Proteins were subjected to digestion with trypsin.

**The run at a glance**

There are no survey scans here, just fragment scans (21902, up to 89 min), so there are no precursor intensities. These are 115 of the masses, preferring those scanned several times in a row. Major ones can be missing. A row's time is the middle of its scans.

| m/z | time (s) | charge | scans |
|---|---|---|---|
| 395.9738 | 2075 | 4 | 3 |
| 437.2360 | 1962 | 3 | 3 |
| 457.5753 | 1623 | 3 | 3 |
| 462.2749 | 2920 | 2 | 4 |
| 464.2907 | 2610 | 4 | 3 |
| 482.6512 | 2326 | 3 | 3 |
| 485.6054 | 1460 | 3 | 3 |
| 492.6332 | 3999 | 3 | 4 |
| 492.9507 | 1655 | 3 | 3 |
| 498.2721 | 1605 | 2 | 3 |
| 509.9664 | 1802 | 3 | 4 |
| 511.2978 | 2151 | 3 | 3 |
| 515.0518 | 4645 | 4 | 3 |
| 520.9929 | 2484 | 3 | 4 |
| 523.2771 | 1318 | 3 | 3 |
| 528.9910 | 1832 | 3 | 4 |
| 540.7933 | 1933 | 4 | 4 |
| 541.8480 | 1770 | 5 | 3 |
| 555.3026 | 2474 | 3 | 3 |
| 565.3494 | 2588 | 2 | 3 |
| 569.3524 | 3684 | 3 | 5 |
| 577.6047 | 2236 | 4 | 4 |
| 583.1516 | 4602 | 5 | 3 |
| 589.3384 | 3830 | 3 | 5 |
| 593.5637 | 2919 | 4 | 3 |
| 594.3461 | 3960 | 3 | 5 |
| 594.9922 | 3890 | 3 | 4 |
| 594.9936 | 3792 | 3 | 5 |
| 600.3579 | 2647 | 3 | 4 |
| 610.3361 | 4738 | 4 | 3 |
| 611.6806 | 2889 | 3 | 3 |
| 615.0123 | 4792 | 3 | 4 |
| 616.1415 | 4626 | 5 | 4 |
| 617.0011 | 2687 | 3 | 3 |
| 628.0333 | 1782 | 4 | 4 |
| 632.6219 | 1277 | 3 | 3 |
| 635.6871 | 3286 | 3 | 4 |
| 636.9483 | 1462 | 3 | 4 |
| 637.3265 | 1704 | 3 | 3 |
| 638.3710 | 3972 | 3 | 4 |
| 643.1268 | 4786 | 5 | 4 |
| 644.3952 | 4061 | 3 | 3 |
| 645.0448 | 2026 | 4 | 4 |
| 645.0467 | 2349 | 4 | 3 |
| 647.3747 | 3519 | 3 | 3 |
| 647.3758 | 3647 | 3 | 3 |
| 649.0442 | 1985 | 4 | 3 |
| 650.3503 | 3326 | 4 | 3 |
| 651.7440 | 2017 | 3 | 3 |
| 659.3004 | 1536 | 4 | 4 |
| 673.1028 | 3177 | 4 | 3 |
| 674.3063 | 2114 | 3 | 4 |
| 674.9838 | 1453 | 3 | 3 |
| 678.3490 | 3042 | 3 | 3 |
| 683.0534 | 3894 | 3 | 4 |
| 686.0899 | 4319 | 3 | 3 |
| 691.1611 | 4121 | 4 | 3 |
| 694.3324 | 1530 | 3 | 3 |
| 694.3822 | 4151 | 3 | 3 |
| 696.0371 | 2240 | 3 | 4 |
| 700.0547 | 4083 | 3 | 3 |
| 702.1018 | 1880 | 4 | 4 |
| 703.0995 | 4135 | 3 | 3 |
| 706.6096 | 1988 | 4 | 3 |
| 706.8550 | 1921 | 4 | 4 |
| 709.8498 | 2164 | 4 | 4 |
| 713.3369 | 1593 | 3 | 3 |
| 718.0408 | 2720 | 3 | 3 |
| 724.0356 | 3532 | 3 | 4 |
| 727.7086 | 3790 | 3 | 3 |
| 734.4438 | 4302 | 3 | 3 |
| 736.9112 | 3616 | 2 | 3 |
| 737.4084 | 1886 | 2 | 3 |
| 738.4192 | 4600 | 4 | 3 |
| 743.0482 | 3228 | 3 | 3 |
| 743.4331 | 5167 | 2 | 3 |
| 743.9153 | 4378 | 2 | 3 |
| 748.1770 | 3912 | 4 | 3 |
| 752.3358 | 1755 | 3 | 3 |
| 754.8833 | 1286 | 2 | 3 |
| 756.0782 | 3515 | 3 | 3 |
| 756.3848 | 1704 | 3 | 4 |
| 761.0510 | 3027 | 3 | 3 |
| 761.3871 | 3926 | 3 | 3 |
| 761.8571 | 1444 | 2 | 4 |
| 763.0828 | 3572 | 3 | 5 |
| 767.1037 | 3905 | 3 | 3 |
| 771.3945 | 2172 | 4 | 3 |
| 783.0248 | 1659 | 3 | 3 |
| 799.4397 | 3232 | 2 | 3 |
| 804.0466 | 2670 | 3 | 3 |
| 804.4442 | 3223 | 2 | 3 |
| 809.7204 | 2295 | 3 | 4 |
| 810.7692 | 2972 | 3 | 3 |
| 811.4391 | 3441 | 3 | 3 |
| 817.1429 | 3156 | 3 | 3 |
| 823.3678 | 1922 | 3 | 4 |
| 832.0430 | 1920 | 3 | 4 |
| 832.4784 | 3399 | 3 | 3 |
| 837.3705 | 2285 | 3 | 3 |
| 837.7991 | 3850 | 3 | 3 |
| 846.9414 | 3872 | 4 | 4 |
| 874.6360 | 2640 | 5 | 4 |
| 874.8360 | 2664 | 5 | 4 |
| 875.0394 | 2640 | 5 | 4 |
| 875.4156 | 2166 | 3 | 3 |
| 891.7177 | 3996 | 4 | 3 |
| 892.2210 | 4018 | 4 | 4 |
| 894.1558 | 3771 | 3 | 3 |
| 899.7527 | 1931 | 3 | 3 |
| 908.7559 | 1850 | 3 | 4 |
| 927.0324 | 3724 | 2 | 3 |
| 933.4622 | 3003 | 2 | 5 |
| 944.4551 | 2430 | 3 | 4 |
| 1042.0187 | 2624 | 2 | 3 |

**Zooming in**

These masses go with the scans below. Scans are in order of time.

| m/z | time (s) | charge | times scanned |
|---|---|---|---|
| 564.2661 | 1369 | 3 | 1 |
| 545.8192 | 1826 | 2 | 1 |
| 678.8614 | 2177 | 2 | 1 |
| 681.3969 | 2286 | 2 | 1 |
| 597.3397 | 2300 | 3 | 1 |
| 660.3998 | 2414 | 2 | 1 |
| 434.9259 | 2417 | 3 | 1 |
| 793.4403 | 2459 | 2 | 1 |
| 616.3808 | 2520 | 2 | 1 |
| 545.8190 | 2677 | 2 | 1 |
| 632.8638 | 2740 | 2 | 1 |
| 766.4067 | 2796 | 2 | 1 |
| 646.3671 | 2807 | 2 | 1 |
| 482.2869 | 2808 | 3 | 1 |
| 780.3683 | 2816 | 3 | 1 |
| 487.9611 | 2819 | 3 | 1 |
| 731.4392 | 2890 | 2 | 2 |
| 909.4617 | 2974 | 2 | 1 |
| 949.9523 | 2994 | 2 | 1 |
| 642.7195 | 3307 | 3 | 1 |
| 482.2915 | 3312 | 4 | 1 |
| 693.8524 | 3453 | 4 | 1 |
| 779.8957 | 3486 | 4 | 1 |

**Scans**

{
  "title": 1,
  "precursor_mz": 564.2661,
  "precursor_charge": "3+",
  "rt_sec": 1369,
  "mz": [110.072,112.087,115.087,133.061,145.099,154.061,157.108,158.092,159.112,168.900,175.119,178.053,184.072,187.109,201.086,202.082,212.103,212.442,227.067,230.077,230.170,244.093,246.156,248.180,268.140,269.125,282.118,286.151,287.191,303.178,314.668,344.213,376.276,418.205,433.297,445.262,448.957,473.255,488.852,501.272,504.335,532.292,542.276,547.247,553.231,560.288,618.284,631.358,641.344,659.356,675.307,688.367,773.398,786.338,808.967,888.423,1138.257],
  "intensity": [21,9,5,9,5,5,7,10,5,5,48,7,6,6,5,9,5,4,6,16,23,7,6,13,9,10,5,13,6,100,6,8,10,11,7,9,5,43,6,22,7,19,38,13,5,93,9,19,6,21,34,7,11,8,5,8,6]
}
Peak assignments: y1 +R (175.119) | y2 +Q (303.178) | y3 +D (418.205) | y4 +E (547.247) | y5 +A (618.284) | y6 +G (675.307) | b1 +[+229.1629]-G (287.191) | b2 +G (344.213) | b3 +E (473.255) | b4 +S (560.288) | b5 +V (659.356) | b6 +N (773.398) | b7 +D (888.423) | y1-H2O (157.108) | y1-NH3 (158.092) | y2-NH3 (286.151) | y7-NH3 (786.338) | b4-H2O (542.276) | b5-H2O (641.344) | a3 (445.262) | a4 (532.292) | a5 (631.358) | internal-SV-CO (159.112) | internal-SV (187.109) | internal-AE (201.086) | internal-ND-CO (202.082) | internal-ND (230.077) | internal-DQ (244.093) | immonium R-NH3 (112.087) | cleaved tag (230.170)
Match: [+229.1629]-GGESVNDQGAEDQR
Confidence: high
Next best: nothing close

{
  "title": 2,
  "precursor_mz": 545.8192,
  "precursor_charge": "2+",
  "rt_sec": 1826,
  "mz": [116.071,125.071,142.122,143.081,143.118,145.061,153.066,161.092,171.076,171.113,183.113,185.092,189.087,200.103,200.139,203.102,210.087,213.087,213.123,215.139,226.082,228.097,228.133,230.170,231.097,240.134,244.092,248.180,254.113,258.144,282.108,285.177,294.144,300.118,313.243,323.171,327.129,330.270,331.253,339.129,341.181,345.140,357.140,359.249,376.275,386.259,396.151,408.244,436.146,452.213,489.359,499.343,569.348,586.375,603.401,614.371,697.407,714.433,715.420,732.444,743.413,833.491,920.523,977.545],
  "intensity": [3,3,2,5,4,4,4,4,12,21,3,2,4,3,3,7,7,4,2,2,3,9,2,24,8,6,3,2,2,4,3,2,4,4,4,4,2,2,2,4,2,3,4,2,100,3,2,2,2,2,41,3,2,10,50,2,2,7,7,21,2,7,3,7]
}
Peak assignments: y1 +K[+229.1629] (376.275) | y2 +L (489.359) | y3 +N (603.401) | y4 +E (732.444) | y5 +T (833.491) | y6 +S (920.523) | y7 +G (977.545) | b2 +IG (171.113) | b3 +S (258.144) | y1-NH3 (359.249) | y3-NH3 (586.375) | y4-H2O (714.433) | y4-NH3 (715.420) | y5-H2O(2+) (408.244) | b3-H2O (240.134) | b4-H2O (341.181) | a2 (143.118) | internal-GS (145.061) | internal-ST-CO (161.092) | internal-ST-H2O (171.076) | internal-ST (189.087) | internal-NL-CO (200.139) | internal-TE-CO (203.102) | internal-TE-H2O (213.087) | internal-EN-H2O (226.082) | internal-NL (228.133) | internal-TE (231.097) | internal-EN (244.092) | internal-TEN-H2O (327.129) | internal-TEN (345.140) | cleaved tag (230.170)
Match: IGSTENLK[+229.1629]
Confidence: high
Next best: nothing close

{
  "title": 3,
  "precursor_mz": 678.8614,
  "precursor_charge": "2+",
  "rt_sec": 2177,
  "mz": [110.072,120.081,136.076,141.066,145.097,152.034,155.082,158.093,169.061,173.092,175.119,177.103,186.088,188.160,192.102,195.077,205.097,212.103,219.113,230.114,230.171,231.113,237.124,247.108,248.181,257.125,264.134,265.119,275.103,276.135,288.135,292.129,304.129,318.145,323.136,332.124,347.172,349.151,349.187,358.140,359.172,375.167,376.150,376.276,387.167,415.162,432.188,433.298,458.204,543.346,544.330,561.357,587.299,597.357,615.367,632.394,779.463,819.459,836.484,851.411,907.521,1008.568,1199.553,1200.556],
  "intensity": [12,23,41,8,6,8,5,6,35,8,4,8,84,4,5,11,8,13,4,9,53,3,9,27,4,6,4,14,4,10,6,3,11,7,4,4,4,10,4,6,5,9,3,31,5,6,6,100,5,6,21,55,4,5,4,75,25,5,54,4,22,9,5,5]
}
Peak assignments: y1 +K[+229.1629] (376.276) | y2 +G (433.298) | y3 +Q (561.357) | y4 +A (632.394) | y5 +F (779.463) | y6 +G (836.484) | y7 +A (907.521) | y8 +T (1008.568) | b2 +GQ (186.088) | b3 +Y (349.151) | y3-H2O (543.346) | y3-NH3 (544.330) | y4-NH3 (615.367) | y6-NH3 (819.459) | b2-NH3 (169.061) | b3-NH3 (332.124) | b4-H2O (432.188) | a2 (158.093) | internal-TA-CO (145.097) | internal-TA-H2O (155.082) | internal-TA (173.092) | internal-GF-CO (177.103) | internal-GF (205.097) | internal-TAG-H2O (212.103) | internal-FA (219.113) | internal-TAG (230.114) | internal-YT-CO (237.124) | internal-YT-H2O (247.108) | internal-AQG (257.125) | internal-QY-CO (264.134) | internal-YT (265.119) | internal-AGF (276.135) | internal-QY (292.129) | internal-FAQ (347.172) | immonium F (120.081) | immonium Y (136.076) | cleaved tag (230.171)
Match: GQYTAGFAQGK[+229.1629]
Confidence: high
Next best: nothing close

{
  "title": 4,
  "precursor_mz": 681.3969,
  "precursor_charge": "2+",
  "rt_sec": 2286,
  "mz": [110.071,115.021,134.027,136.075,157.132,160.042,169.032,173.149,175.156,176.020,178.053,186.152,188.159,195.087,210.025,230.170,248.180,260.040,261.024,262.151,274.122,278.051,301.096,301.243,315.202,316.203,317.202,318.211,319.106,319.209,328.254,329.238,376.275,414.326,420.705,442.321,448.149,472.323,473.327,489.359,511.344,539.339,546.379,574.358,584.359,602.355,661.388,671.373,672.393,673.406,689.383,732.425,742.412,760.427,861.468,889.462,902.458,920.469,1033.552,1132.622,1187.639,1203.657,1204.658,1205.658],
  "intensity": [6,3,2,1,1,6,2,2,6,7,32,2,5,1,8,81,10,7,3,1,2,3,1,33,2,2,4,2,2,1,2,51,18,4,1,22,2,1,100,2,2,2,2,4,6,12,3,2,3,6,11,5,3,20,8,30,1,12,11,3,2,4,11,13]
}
Peak assignments: y1 +K[+229.1629] (376.275) | y2 +P (473.327) | y4 +AE (673.406) | y6 +C[+57.0215]S (920.469) | y7 +I (1033.552) | b1 +[+229.1629]-V (329.238) | b2 +I (442.321) | b3 +C[+57.0215] (602.355) | b4 +S (689.383) | b5 +A (760.427) | b6 +E (889.462) | y3-H2O (584.359) | y6-H2O (902.458) | b4-H2O (671.373) | b5-H2O (742.412) | a1 (301.243) | a2 (414.326) | a3 (574.358) | a4 (661.388) | a5 (732.425) | a6 (861.468) | parent-H2O(2+) (672.393) | internal-IC[+57.0215] (274.122) | internal-C[+57.0215]SA-H2O (301.096) | internal-C[+57.0215]SA (319.106) | internal-C[+57.0215]SAE (448.149) | cleaved tag (230.170)
Match: [+229.1629]-VIC[+57.0215]SAEPK[+229.1629]
Confidence: high
Next best: nothing close

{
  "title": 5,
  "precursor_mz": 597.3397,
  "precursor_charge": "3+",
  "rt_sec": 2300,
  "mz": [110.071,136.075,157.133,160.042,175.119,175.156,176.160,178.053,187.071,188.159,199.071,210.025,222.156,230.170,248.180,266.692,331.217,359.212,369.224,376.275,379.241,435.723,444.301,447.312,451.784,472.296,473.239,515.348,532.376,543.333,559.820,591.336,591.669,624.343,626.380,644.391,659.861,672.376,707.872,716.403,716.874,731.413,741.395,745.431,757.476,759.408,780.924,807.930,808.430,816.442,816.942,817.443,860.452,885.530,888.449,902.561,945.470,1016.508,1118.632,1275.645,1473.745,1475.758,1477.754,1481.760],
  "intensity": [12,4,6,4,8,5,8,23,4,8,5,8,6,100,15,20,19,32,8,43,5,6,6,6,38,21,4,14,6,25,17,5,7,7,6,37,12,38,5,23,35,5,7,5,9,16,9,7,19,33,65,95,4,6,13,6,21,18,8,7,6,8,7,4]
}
Peak assignments: y1 +K[+229.1629] (376.275) | y2 +R (532.376) | y2(2+) (266.692) | y6 (902.561) | y6(2+) (451.784) | y8 +SE (1118.632) | y8(2+) (559.820) | y9(2+) +E (624.343) | y10(2+) +A (659.861) | y11(2+) +L (716.403) | b1 +[+229.1629]-E (359.212) | b2 +L (472.296) | b3 +A (543.333) | b4 +E (672.376) | b5 +S (759.408) | b6 +E (888.449) | b7 +G (945.470) | b8 +A (1016.508) | b11(2+) +IER (707.872) | y3-NH3 (644.391) | y4-NH3 (757.476) | y4-NH3(2+) (379.241) | y6-NH3 (885.530) | b5-H2O (741.395) | a2 (444.301) | a5 (731.413) | a6 (860.452) | parent-H2O(3+) (591.336) | parent-NH3(3+) (591.669) | internal-EG (187.071) | cleaved tag (230.170)
Match: [+229.1629]-ELAESEGAIERK[+229.1629]
Confidence: medium
Next best: [+229.1629]-ELAESEGALERK[+229.1629] - very low
I/L variants: identical fragment masses.

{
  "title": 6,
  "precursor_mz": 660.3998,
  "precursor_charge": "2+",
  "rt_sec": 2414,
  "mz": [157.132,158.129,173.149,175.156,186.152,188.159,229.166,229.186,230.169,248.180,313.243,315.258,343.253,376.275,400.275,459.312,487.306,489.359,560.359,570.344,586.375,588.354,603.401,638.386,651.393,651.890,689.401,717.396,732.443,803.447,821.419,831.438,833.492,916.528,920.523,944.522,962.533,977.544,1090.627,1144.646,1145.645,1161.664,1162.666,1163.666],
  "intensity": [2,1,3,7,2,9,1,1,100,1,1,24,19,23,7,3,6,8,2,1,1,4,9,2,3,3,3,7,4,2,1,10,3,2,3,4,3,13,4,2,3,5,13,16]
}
Relative to scan 2, this peptide measures about 229.16 Da heavier. The peaks in common include scan 2's y1, y2, y3, y4, y5, y6 and y7. Shifted by that mass: scan 2's b2 to 400.275, b3 to 487.306.
Peak assignments: y1 +K[+229.1629] (376.275) | y2 +L (489.359) | y3 +N (603.401) | y4 +E (732.443) | y5 +T (833.492) | y6 +S (920.523) | y7 +G (977.544) | b1 +[+229.1629]-I (343.253) | b2 +G (400.275) | b3 +S (487.306) | b4 +T (588.354) | b5 +E (717.396) | b6 +N (831.438) | b7 +L (944.522) | y3-NH3 (586.375) | b4-H2O (570.344) | a1 (315.258) | a3 (459.312) | a4 (560.359) | a5 (689.401) | a6 (803.447) | a7 (916.528) | parent-H2O(2+) (651.393) | parent-NH3(2+) (651.890) | cleaved tag (230.169)
Match: [+229.1629]-IGSTENLK[+229.1629]
Confidence: high
Next best: nothing close

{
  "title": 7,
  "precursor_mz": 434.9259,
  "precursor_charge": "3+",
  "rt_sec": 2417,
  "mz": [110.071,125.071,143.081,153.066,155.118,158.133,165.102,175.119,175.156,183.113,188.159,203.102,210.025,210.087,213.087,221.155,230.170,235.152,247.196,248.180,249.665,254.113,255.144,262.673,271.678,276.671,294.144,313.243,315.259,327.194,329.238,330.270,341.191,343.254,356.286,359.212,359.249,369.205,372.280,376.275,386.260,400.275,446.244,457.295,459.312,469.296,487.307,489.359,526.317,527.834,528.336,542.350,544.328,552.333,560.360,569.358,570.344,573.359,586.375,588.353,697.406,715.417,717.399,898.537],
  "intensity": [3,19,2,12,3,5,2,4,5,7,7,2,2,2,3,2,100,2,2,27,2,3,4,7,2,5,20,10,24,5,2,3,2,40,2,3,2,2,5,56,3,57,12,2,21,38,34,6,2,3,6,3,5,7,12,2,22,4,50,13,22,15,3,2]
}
Against scan 6, this peptide measures about 17.03 Da lighter. Shared peaks include scan 6's b1, b2, b3, b4, b5, y1 and y2. Shifted by that mass: scan 6's y3 to 586.375, y4 to 715.417.
Peak assignments: y1 +K[+229.1629] (376.275) | y2 +L (489.359) | y3 +N[-17.0265] (586.375) | y4 +E (715.417) | b1 +[+229.1629]-I (343.254) | b2 +G (400.275) | b3 +S (487.307) | b4 +T (588.353) | b5 +E (717.399) | y1-NH3 (359.249) | y4-H2O (697.406) | b3-H2O (469.296) | b4-H2O (570.344) | a1 (315.259) | a2 (372.280) | a3 (459.312) | a4 (560.360) | cleaved tag (230.170)
Match: [+229.1629]-IGSTEN[-17.0265]LK[+229.1629]
Confidence: fairly high
Next best: nothing close

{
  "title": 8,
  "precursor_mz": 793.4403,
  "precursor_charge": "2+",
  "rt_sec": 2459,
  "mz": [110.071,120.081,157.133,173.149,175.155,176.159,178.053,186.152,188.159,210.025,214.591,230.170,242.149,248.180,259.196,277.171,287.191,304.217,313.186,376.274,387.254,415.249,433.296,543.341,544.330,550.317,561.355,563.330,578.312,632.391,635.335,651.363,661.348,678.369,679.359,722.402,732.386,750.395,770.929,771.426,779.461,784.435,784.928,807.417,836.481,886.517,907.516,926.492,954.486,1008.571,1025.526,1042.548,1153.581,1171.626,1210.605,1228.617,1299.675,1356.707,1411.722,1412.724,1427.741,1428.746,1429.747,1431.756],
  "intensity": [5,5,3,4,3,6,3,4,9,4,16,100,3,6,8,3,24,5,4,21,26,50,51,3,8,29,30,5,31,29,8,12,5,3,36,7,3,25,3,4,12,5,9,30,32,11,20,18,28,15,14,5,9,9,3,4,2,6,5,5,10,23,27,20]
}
Compared with scan 3, the neutral mass is about 229.16 Da heavier. Recurring here: scan 3's y1, y2, y3, y4, y5, y6, y7 and y8. Shifted by that mass: that scan's b2 to 415.249, b3 to 578.312.
Peak assignments: y1 +K[+229.1629] (376.274) | y2 +G (433.296) | y3 +Q (561.355) | y4 +A (632.391) | y5 +F (779.461) | y6 +G (836.481) | y7 +A (907.516) | y8 +T (1008.571) | y9 +Y (1171.626) | y10 +Q (1299.675) | b1 +[+229.1629]-G (287.191) | b2 +Q (415.249) | b3 +Y (578.312) | b4 +T (679.359) | b5 +A (750.395) | b6 +G (807.417) | b7 +F (954.486) | b8 +A (1025.526) | b9 +Q (1153.581) | b10 +G (1210.605) | y3-H2O (543.341) | y3-NH3 (544.330) | b4-H2O (661.348) | b5-H2O (732.386) | a1 (259.196) | a2 (387.254) | a3 (550.317) | a4 (651.363) | a5 (722.402) | a7 (926.492) | parent-H2O(2+) (784.435) | parent-NH3(2+) (784.928) | immonium F (120.081) | cleaved tag (230.170)
Match: [+229.1629]-GQYTAGFAQGK[+229.1629]
Confidence: high
Next best: nothing close

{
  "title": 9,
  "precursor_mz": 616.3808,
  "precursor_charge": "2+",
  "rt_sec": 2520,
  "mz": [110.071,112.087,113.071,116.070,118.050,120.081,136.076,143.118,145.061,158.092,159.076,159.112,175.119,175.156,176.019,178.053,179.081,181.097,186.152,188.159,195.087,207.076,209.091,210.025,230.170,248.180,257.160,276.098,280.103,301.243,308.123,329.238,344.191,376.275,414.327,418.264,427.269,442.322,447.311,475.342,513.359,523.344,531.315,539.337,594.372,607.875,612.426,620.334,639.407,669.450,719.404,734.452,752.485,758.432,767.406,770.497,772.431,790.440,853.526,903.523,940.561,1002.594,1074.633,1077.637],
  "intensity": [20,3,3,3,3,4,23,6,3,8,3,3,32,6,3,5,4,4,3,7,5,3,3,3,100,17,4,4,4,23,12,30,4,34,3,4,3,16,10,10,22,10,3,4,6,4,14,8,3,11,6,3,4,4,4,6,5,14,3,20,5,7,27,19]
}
Peak assignments: y1 +R (175.119) | y6 (620.334) | y7 +V (719.404) | y8 +A (790.440) | y9 +I (903.523) | b1 +[+229.1629]-V (329.238) | b2 +I (442.322) | b3 +A (513.359) | b4 +V (612.426) | b5 +G (669.450) | b6 +T (770.497) | y1-NH3 (158.092) | y2-NH3 (257.160) | y3-NH3 (344.191) | y8-H2O (772.431) | b6-H2O (752.485) | b7-H2O (853.526) | b8-H2O (940.561) | a1 (301.243) | a2 (414.327) | immonium R-NH3 (112.087) | cleaved tag (230.170)
Match: [+229.1629]-VIAVGTTSVR
Confidence: high
Next best: nothing close

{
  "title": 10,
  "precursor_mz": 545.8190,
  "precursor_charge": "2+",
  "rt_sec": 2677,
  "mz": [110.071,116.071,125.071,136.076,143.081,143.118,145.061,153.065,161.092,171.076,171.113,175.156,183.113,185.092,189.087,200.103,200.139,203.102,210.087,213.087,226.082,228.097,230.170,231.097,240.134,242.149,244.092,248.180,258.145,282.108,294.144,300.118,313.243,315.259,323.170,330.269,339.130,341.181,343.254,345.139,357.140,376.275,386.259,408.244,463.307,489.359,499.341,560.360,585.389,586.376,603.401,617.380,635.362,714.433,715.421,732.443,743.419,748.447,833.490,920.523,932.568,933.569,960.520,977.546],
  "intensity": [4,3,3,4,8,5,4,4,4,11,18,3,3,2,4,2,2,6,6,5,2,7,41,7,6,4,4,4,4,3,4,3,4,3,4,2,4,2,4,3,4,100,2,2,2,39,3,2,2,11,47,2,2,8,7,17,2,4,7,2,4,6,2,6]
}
The same precursor as scan 2, but 14 min later. Recurring here: scan 2's b3, y1, y2, y3, y4, y5, y6 and y7.
Peak assignments: y1 +K[+229.1629] (376.275) | y2 +L (489.359) | y3 +N (603.401) | y4 +E (732.443) | y5 +T (833.490) | y6 +S (920.523) | y7 +G (977.546) | b2 +IG (171.113) | b3 +S (258.145) | y3-H2O (585.389) | y3-NH3 (586.376) | y4-H2O (714.433) | y4-NH3 (715.421) | y5-H2O(2+) (408.244) | y7-NH3 (960.520) | b3-H2O (240.134) | b4-H2O (341.181) | a2 (143.118) | internal-GS (145.061) | internal-ST-CO (161.092) | internal-ST-H2O (171.076) | internal-ST (189.087) | internal-TE-CO (203.102) | internal-TE-H2O (213.087) | internal-EN-H2O (226.082) | internal-TE (231.097) | internal-EN (244.092) | internal-TEN (345.139) | cleaved tag (230.170)
Match: IGSTENLK[+229.1629]
Confidence: high
Next best: nothing close

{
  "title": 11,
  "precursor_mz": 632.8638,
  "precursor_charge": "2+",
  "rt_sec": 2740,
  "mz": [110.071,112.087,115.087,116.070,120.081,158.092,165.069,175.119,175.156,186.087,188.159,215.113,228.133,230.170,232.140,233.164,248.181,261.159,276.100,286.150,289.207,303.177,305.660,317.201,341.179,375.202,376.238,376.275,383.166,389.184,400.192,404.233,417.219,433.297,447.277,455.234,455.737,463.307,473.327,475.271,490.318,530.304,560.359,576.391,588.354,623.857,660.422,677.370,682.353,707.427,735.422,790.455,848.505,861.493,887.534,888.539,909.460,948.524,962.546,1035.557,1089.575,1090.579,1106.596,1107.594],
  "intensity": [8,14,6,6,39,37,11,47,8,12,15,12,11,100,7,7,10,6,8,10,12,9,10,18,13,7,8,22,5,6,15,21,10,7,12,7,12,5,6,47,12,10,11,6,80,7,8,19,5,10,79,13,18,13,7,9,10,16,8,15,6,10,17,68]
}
Peak assignments: y1 +R (175.119) | y2 +G (232.140) | y3 +A (303.177) | y4 +N (417.219) | y5 +I (530.304) | y6 +F (677.370) | y7 +I (790.455) | y8 +A (861.493) | y9 +S (948.524) | b1 +[+229.1629]-S (317.201) | b2 +S (404.233) | b3 +A (475.271) | b4 +I (588.354) | b5 +F (735.422) | b6 +I (848.505) | b7 +N (962.546) | y1-NH3 (158.092) | y2-NH3 (215.113) | y3-NH3 (286.150) | y4-NH3 (400.192) | a1 (289.207) | a2 (376.238) | a3 (447.277) | a4 (560.359) | a5 (707.427) | parent-H2O(2+) (623.857) | internal-NA (186.087) | internal-IN (228.133) | internal-IF-CO (233.164) | internal-IF (261.159) | internal-FIN (375.202) | immonium R-NH3 (112.087) | immonium F (120.081) | cleaved tag (230.170)
Match: [+229.1629]-SSAIFINAGR
Confidence: high
Next best: nothing close

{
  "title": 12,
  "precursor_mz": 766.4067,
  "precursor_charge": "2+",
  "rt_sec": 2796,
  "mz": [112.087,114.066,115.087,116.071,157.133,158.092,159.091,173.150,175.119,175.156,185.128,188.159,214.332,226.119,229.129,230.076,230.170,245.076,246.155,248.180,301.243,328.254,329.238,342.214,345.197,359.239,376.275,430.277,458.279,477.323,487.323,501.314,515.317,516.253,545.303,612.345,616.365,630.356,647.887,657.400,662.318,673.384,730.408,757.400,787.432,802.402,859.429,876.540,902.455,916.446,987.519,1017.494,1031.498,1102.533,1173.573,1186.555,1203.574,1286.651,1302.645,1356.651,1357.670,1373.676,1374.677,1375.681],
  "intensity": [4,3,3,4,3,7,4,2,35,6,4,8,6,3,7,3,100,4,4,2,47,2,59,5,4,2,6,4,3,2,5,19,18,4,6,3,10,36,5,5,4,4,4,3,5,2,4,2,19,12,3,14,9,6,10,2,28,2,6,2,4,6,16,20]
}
Peak assignments: y1 +R (175.119) | y2 +A (246.155) | y3 +L (359.239) | y4 +A (430.277) | y5 +A (501.314) | y6 +E (630.356) | y8 +GD (802.402) | y9 +G (859.429) | y10 +G (916.446) | y11 +T (1017.494) | y12 +W (1203.574) | b1 +[+229.1629]-V (329.238) | b2 +W (515.317) | b3 +T (616.365) | b4 +G (673.384) | b5 +G (730.408) | b6 +G (787.432) | b7 +D (902.455) | b8 +E (1031.498) | b9 +A (1102.533) | b10 +A (1173.573) | b11 +L (1286.651) | y1-NH3 (158.092) | y2-NH3 (229.129) | y3-NH3 (342.214) | y6-H2O (612.345) | y12-NH3 (1186.555) | a1 (301.243) | a2 (487.323) | parent-H2O(2+) (757.400) | internal-AL-CO (157.133) | internal-AL (185.128) | internal-GGD (230.076) | internal-DE (245.076) | immonium R-NH3 (112.087) | immonium W (159.091) | cleaved tag (230.170)
Match: [+229.1629]-VWTGGGDEAALAR
Confidence: high
Next best: nothing close

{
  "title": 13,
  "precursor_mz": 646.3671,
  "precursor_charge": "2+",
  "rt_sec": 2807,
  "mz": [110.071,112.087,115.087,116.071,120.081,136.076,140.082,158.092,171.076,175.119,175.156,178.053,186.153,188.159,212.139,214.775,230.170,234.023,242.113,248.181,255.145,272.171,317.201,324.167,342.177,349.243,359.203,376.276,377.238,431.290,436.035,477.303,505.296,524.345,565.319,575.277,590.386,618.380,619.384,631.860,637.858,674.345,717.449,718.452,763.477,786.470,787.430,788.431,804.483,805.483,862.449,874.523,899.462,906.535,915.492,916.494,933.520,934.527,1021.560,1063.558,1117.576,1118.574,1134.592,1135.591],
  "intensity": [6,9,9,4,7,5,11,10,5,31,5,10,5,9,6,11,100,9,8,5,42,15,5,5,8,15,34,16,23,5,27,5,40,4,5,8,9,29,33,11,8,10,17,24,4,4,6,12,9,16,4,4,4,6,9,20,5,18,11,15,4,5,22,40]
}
Peak assignments: y1 +R (175.119) | y2 +P (272.171) | y3 +S (359.203) | y5 +SE (575.277) | y6 +V (674.345) | y7 +I (787.430) | y8 +Q (915.492) | b1 +[+229.1629]-F (377.238) | b2 +Q (505.296) | b3 +I (618.380) | b4 +V (717.449) | b5 +S (804.483) | b6 +E (933.520) | y1-NH3 (158.092) | y2-NH3 (255.145) | y3-NH3 (342.177) | b5-H2O (786.470) | b6-NH3 (916.494) | a1 (349.243) | a2 (477.303) | a3 (590.386) | immonium R-NH3 (112.087) | immonium F (120.081) | cleaved tag (230.170)
Match: [+229.1629]-FQIVSESPR
Confidence: high
Next best: nothing close

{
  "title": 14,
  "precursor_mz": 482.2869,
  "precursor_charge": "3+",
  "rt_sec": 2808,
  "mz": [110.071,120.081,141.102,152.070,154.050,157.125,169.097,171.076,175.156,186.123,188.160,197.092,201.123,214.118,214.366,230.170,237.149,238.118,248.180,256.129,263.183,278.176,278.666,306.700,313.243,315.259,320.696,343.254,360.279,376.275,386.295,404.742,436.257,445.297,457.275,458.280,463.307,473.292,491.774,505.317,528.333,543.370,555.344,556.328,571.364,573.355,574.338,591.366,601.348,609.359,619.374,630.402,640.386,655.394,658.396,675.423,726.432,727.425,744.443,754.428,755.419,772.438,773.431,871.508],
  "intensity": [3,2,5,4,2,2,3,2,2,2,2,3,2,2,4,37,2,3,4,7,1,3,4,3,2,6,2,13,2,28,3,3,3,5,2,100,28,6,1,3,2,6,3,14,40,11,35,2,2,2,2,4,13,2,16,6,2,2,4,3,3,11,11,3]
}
Peak assignments: y1 +K[+229.1629] (376.275) | y2 +S (463.307) | y3 +Q[-17.0265] (574.338) | b1 +[+229.1629]-L (343.254) | b2 +D (458.280) | b3 +L (571.364) | b4 +S (658.396) | b5 +N (772.438) | b6 +V (871.508) | y2-H2O (445.297) | y3-H2O (556.328) | y3-H2O(2+) (278.666) | y4-H2O (655.394) | b4-H2O (640.386) | b5-H2O (754.428) | b5-NH3 (755.419) | a1 (315.259) | a3 (543.370) | a4 (630.402) | a5 (744.443) | internal-NV-CO (186.123) | internal-LS (201.123) | internal-NV (214.118) | cleaved tag (230.170)
Match: [+229.1629]-LDLSNVQ[-17.0265]SK[+229.1629]
Confidence: medium
Next best: nothing close

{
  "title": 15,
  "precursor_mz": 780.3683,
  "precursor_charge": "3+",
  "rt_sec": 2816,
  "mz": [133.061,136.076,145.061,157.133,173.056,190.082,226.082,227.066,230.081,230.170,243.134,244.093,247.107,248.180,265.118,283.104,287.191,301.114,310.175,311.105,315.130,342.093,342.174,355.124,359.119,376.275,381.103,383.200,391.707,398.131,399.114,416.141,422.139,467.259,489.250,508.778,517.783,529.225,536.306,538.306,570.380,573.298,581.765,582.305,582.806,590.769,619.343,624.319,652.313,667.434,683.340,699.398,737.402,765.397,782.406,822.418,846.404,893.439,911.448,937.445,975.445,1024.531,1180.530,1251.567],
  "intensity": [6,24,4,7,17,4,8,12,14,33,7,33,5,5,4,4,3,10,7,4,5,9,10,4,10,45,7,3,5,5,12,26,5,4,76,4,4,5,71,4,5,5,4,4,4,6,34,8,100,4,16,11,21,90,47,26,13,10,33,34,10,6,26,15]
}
Peak assignments: y1 +K[+229.1629] (376.275) | y2 +C[+57.0215] (536.306) | y3 +M[+15.9949] (683.340) | y3(2+) (342.174) | y4 +Y (846.404) | y5 +E (975.445) | b1 +[+229.1629]-G (287.191) | b3 +SD (489.250) | b4 +Y (652.313) | b5 +I (765.397) | b6 +G (822.418) | b7 +D (937.445) | b9 +QD (1180.530) | b10 +A (1251.567) | y3-CH4SO (619.343) | y3-CH4SO(2+) (310.175) | y4-CH4SO (782.406) | y5-CH4SO (911.448) | y6-CH4SO (1024.531) | a4 (624.319) | a5 (737.402) | internal-GD-CO (145.061) | internal-GD (173.056) | internal-IE (243.134) | internal-DQ (244.093) | internal-GDQ (301.114) | internal-YM[+15.9949] (311.105) | internal-QDA (315.130) | internal-DQD (359.119) | internal-GDQD (416.141) | immonium Y (136.076) | cleaved tag (230.170)
Match: [+229.1629]-GSDYIGDQDAIEYM[+15.9949]C[+57.0215]K[+229.1629]
Confidence: high
Next best: nothing close

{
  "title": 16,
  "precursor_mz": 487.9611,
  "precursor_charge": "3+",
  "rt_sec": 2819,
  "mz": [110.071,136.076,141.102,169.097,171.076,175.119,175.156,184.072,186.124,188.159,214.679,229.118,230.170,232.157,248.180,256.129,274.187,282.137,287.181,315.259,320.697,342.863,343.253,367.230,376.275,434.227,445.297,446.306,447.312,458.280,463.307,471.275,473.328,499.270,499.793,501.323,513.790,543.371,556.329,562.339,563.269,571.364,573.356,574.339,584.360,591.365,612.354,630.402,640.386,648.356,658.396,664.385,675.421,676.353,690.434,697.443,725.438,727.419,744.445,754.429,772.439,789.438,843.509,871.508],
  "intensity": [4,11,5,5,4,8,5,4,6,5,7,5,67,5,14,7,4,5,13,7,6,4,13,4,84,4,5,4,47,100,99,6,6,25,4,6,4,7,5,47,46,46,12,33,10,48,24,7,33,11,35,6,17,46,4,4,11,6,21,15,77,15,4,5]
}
Peak assignments: y1 +K[+229.1629] (376.275) | y2 +S (463.307) | y2(2+) (232.157) | y3 +Q (591.365) | y4 +V (690.434) | b1 +[+229.1629]-L (343.253) | b2 +D (458.280) | b3 +L (571.364) | b4 +S (658.396) | b5 +N (772.439) | b6 +V (871.508) | y2-H2O (445.297) | y3-H2O (573.356) | y3-NH3 (574.339) | y3-H2O(2+) (287.181) | b4-H2O (640.386) | b5-H2O (754.429) | a1 (315.259) | a3 (543.371) | a4 (630.402) | a5 (744.445) | a6 (843.509) | internal-DL (229.118) | cleaved tag (230.170)
Match: [+229.1629]-LDLSNVQSK[+229.1629]
Confidence: high
Next best: nothing close

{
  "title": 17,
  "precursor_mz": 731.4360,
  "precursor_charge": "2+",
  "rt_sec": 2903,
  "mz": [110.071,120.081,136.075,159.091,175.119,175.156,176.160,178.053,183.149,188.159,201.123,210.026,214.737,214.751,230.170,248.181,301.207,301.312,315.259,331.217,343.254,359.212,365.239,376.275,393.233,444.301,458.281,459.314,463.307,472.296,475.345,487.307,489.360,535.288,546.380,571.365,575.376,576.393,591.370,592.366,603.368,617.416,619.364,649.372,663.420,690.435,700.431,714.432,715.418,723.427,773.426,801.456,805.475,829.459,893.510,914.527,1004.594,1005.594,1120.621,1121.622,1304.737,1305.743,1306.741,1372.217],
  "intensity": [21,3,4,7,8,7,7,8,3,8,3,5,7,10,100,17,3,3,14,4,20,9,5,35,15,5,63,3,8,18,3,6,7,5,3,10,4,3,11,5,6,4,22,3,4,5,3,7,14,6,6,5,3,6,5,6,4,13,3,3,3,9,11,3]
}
The same neutral mass as scan 16, in a different charge state. Recurring here: that scan's b1, b2, b3, y1, y2, y3 and y4.
Peak assignments: y1 +K[+229.1629] (376.275) | y2 +S (463.307) | y3 +Q (591.370) | y4 +V (690.435) | y7 +LSN (1004.594) | b1 +[+229.1629]-L (343.254) | b2 +D (458.281) | b3 +L (571.365) | a1 (315.259) | cleaved tag (230.170)
Match: [+229.1629]-LDLSNVQSK[+229.1629]
Confidence: high
Next best: nothing close

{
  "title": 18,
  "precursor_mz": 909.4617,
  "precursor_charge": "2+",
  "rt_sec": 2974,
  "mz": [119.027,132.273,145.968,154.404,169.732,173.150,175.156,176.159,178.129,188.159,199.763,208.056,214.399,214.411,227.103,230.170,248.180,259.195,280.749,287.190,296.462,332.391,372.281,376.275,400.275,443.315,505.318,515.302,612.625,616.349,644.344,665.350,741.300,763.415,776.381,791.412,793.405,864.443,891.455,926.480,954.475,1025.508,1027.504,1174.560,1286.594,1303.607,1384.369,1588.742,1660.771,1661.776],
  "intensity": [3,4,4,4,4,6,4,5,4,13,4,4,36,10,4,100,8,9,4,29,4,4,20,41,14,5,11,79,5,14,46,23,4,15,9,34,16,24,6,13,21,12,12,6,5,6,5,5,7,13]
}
Peak assignments: y1 +K[+229.1629] (376.275) | y2 +E (505.318) | y3 +C[+57.0215] (665.350) | y4 +Q (793.405) | y5 +A (864.443) | y6 +Y (1027.504) | y8 +EF (1303.607) | b1 +[+229.1629]-G (287.190) | b2 +I (400.275) | b3 +D (515.302) | b4 +E (644.344) | b5 +F (791.412) | b6 +Y (954.475) | b7 +A (1025.508) | y4-NH3 (776.381) | y8-NH3 (1286.594) | a1 (259.195) | a2 (372.281) | a4 (616.349) | a5 (763.415) | a6 (926.480) | cleaved tag (230.170)
Match: [+229.1629]-GIDEFYAQC[+57.0215]EK[+229.1629]
Confidence: high
Next best: nothing close

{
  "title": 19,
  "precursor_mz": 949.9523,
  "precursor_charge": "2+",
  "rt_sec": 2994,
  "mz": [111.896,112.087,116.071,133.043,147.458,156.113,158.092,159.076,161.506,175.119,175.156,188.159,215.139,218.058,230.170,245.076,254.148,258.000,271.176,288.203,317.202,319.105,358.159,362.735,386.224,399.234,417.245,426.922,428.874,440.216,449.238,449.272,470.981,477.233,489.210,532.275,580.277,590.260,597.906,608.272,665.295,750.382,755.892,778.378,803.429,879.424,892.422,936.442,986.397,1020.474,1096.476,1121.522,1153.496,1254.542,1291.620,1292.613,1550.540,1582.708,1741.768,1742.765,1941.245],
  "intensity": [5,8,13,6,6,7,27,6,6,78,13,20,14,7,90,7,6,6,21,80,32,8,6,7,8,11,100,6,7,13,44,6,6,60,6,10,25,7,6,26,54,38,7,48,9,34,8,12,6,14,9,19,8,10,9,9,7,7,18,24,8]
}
Peak assignments: y1 +R (175.119) | y2 +L (288.203) | y3 +E (417.245) | y4 +D (532.275) | y7 +GTI (803.429) | y9 +GC[+57.0215] (1020.474) | y10 +T (1121.522) | y12 +GL (1291.620) | y14 +C[+57.0215]M (1582.708) | b1 +[+229.1629]-S (317.202) | b2 +C[+57.0215] (477.233) | b3 +M (608.272) | b4 +G (665.295) | b5 +L (778.378) | b6 +T (879.424) | b7 +G (936.442) | b8 +C[+57.0215] (1096.476) | b9 +G (1153.496) | b10 +T (1254.542) | y1-NH3 (158.092) | y2-NH3 (271.176) | y3-H2O (399.234) | b3-H2O (590.260) | a2 (449.238) | a3 (580.277) | a5 (750.382) | internal-TG (159.076) | internal-LT (215.139) | internal-GC[+57.0215] (218.058) | internal-DE (245.076) | internal-TGC[+57.0215] (319.105) | internal-IDE (358.159) | immonium R-NH3 (112.087) | immonium C(cam) (133.043) | cleaved tag (230.170) | y12 iso1 (1292.613)
Match: [+229.1629]-SC[+57.0215]MGLTGC[+57.0215]GTIDELR
Confidence: high
Next best: nothing close

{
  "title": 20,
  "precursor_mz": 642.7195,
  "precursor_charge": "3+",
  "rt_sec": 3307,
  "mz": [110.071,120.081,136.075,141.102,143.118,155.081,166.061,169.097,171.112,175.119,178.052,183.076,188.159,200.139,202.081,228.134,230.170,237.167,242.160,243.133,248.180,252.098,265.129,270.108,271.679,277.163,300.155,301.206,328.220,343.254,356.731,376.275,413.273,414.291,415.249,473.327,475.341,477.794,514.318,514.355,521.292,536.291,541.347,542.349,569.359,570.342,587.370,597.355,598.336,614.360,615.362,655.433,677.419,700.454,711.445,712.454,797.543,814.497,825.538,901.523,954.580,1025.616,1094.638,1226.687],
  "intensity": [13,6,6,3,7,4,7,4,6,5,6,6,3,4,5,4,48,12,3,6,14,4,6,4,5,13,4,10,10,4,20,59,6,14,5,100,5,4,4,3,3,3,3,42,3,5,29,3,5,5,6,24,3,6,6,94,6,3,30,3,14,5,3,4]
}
Peak assignments: y1 +K[+229.1629] (376.275) | y2 +P (473.327) | y2(2+) (237.167) | y3 +N (587.370) | y4 +I (700.454) | y5 +N (814.497) | y6 +S (901.523) | b1 +[+229.1629]-A (301.206) | b2 +L (414.291) | b3 +Q (542.349) | b4 +L (655.433) | b5 +G (712.454) | b6 +I (825.538) | b7 +E (954.580) | b8 +A (1025.616) | b10 +SN (1226.687) | y3-H2O (569.359) | y3-NH3 (570.342) | b9-H2O (1094.638) | a3 (514.355) | a6 (797.543) | internal-LG-CO (143.118) | internal-LG (171.112) | internal-NI-CO (200.139) | internal-SN (202.081) | internal-NI (228.134) | internal-IE (243.133) | internal-GIE (300.155) | cleaved tag (230.170)
Match: [+229.1629]-ALQLGIEASNINPK[+229.1629]
Confidence: high
Next best: nothing close

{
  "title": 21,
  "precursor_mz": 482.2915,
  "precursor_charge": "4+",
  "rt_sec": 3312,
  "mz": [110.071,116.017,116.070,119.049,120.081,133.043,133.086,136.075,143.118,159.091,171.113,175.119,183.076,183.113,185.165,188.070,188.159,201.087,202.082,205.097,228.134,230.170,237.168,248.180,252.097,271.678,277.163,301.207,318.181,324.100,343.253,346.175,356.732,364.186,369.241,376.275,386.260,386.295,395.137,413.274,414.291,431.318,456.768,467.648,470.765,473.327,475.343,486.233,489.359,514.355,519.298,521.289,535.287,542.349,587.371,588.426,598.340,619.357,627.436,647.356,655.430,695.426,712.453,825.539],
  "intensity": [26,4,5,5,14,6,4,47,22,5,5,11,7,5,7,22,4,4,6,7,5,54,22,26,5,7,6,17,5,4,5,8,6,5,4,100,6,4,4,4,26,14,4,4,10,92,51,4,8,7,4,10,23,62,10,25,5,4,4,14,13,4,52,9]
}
Same neutral mass as scan 20, in a different charge state and at about the same time. Shared peaks include that scan's b3, b4, b5, b6, y1, y2, y2(2+) and y3.
Peak assignments: y1 +K[+229.1629] (376.275) | y2 +P (473.327) | y2(2+) (237.168) | y3 +N (587.371) | b1 +[+229.1629]-A (301.207) | b2 +L (414.291) | b3 +Q (542.349) | b4 +L (655.430) | b5 +G (712.453) | b6 +I (825.539) | b5-NH3 (695.426) | a2 (386.295) | a3 (514.355) | a4 (627.436) | internal-LG-CO (143.118) | internal-LG (171.113) | internal-EA-H2O (183.076) | internal-EA (201.087) | internal-SN (202.082) | internal-NI (228.134) | cleaved tag (230.170)
Match: [+229.1629]-ALQLGIEASNINPK[+229.1629]
Confidence: high
Next best: nothing close

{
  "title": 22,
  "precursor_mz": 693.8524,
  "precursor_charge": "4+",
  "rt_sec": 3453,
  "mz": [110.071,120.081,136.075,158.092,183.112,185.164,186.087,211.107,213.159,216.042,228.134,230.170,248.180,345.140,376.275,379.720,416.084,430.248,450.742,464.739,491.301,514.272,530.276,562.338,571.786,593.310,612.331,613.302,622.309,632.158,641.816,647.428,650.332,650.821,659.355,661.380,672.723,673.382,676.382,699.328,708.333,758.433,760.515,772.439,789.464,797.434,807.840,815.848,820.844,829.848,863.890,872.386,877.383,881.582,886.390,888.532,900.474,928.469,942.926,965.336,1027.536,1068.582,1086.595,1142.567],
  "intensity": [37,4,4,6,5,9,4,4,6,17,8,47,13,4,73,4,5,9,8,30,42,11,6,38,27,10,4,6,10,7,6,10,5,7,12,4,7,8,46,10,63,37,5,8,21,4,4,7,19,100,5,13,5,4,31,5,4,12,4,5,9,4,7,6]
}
Peak assignments: nothing assigned
Match: none found

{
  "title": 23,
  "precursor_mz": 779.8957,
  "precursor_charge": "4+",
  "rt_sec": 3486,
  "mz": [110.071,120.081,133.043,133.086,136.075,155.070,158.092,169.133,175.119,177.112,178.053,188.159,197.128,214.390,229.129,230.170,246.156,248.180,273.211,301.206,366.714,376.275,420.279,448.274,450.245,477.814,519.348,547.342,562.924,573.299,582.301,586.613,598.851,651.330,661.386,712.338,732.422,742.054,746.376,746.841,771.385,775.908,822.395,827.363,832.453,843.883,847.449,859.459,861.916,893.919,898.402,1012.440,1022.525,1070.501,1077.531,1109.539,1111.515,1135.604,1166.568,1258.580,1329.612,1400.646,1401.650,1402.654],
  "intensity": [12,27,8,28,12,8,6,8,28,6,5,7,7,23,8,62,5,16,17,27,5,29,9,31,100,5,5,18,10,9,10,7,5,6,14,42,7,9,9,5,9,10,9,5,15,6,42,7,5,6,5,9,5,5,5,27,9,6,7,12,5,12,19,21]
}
Peak assignments: y1 +R (175.119) | y6 (746.376) | y7 +L (859.459) | y8 +Y (1022.525) | y9 +I (1135.604) | b11(2+) (746.841) | b13(2+) +HG (843.883) | b13(3+) (562.924) | y1-NH3 (158.092) | immonium H (110.071) | immonium Y (136.075) | cleaved tag (230.170)
Match: [+229.1629]-DEATDGEIREM[+15.9949]HGVPVIYLSQLNER
Confidence: fairly high
Next best: nothing close
Apparently also in the isolation window: [+229.1629]-AFVNADFDGFAR [z=2] - y2 (246.156) | b2 (448.274) | y4 (450.245) | b3 (547.342) | b4 (661.386) | y6 (712.338) | b5 (732.422) | y7 (827.363) | b6 (847.449) | y8 (898.402) | y9 (1012.440) | b8 (1109.539) | y10 (1111.515) | b9 (1166.568) | y11 (1258.580)

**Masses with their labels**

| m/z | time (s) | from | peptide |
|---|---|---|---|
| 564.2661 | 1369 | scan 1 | [+229.1629]-GGESVNDQGAEDQR |
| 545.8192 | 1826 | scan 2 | IGSTENLK[+229.1629] |
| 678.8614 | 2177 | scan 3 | GQYTAGFAQGK[+229.1629] |
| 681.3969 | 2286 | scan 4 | [+229.1629]-VIC[+57.0215]SAEPK[+229.1629] |
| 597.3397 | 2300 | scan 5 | [+229.1629]-ELAESEGAIERK[+229.1629] (I or L uncertain) |
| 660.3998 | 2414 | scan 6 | [+229.1629]-IGSTENLK[+229.1629] |
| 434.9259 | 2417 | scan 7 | [+229.1629]-IGSTEN[-17.0265]LK[+229.1629] |
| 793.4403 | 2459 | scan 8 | [+229.1629]-GQYTAGFAQGK[+229.1629] |
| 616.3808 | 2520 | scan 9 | [+229.1629]-VIAVGTTSVR |
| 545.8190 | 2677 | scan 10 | IGSTENLK[+229.1629] |
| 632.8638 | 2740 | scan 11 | [+229.1629]-SSAIFINAGR |
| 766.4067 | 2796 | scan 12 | [+229.1629]-VWTGGGDEAALAR |
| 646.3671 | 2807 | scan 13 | [+229.1629]-FQIVSESPR |
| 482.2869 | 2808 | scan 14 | [+229.1629]-LDLSNVQ[-17.0265]SK[+229.1629] (uncertain) |
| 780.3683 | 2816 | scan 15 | [+229.1629]-GSDYIGDQDAIEYM[+15.9949]C[+57.0215]K[+229.1629] |
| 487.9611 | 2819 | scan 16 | [+229.1629]-LDLSNVQSK[+229.1629] |
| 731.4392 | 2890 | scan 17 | [+229.1629]-LDLSNVQSK[+229.1629] |
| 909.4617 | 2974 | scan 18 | [+229.1629]-GIDEFYAQC[+57.0215]EK[+229.1629] |
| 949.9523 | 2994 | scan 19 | [+229.1629]-SC[+57.0215]MGLTGC[+57.0215]GTIDELR |
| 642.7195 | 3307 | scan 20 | [+229.1629]-ALQLGIEASNINPK[+229.1629] |
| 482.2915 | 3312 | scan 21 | [+229.1629]-ALQLGIEASNINPK[+229.1629] |
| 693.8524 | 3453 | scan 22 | not assigned |
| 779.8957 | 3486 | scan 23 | [+229.1629]-DEATDGEIREM[+15.9949]HGVPVIYLSQLNER |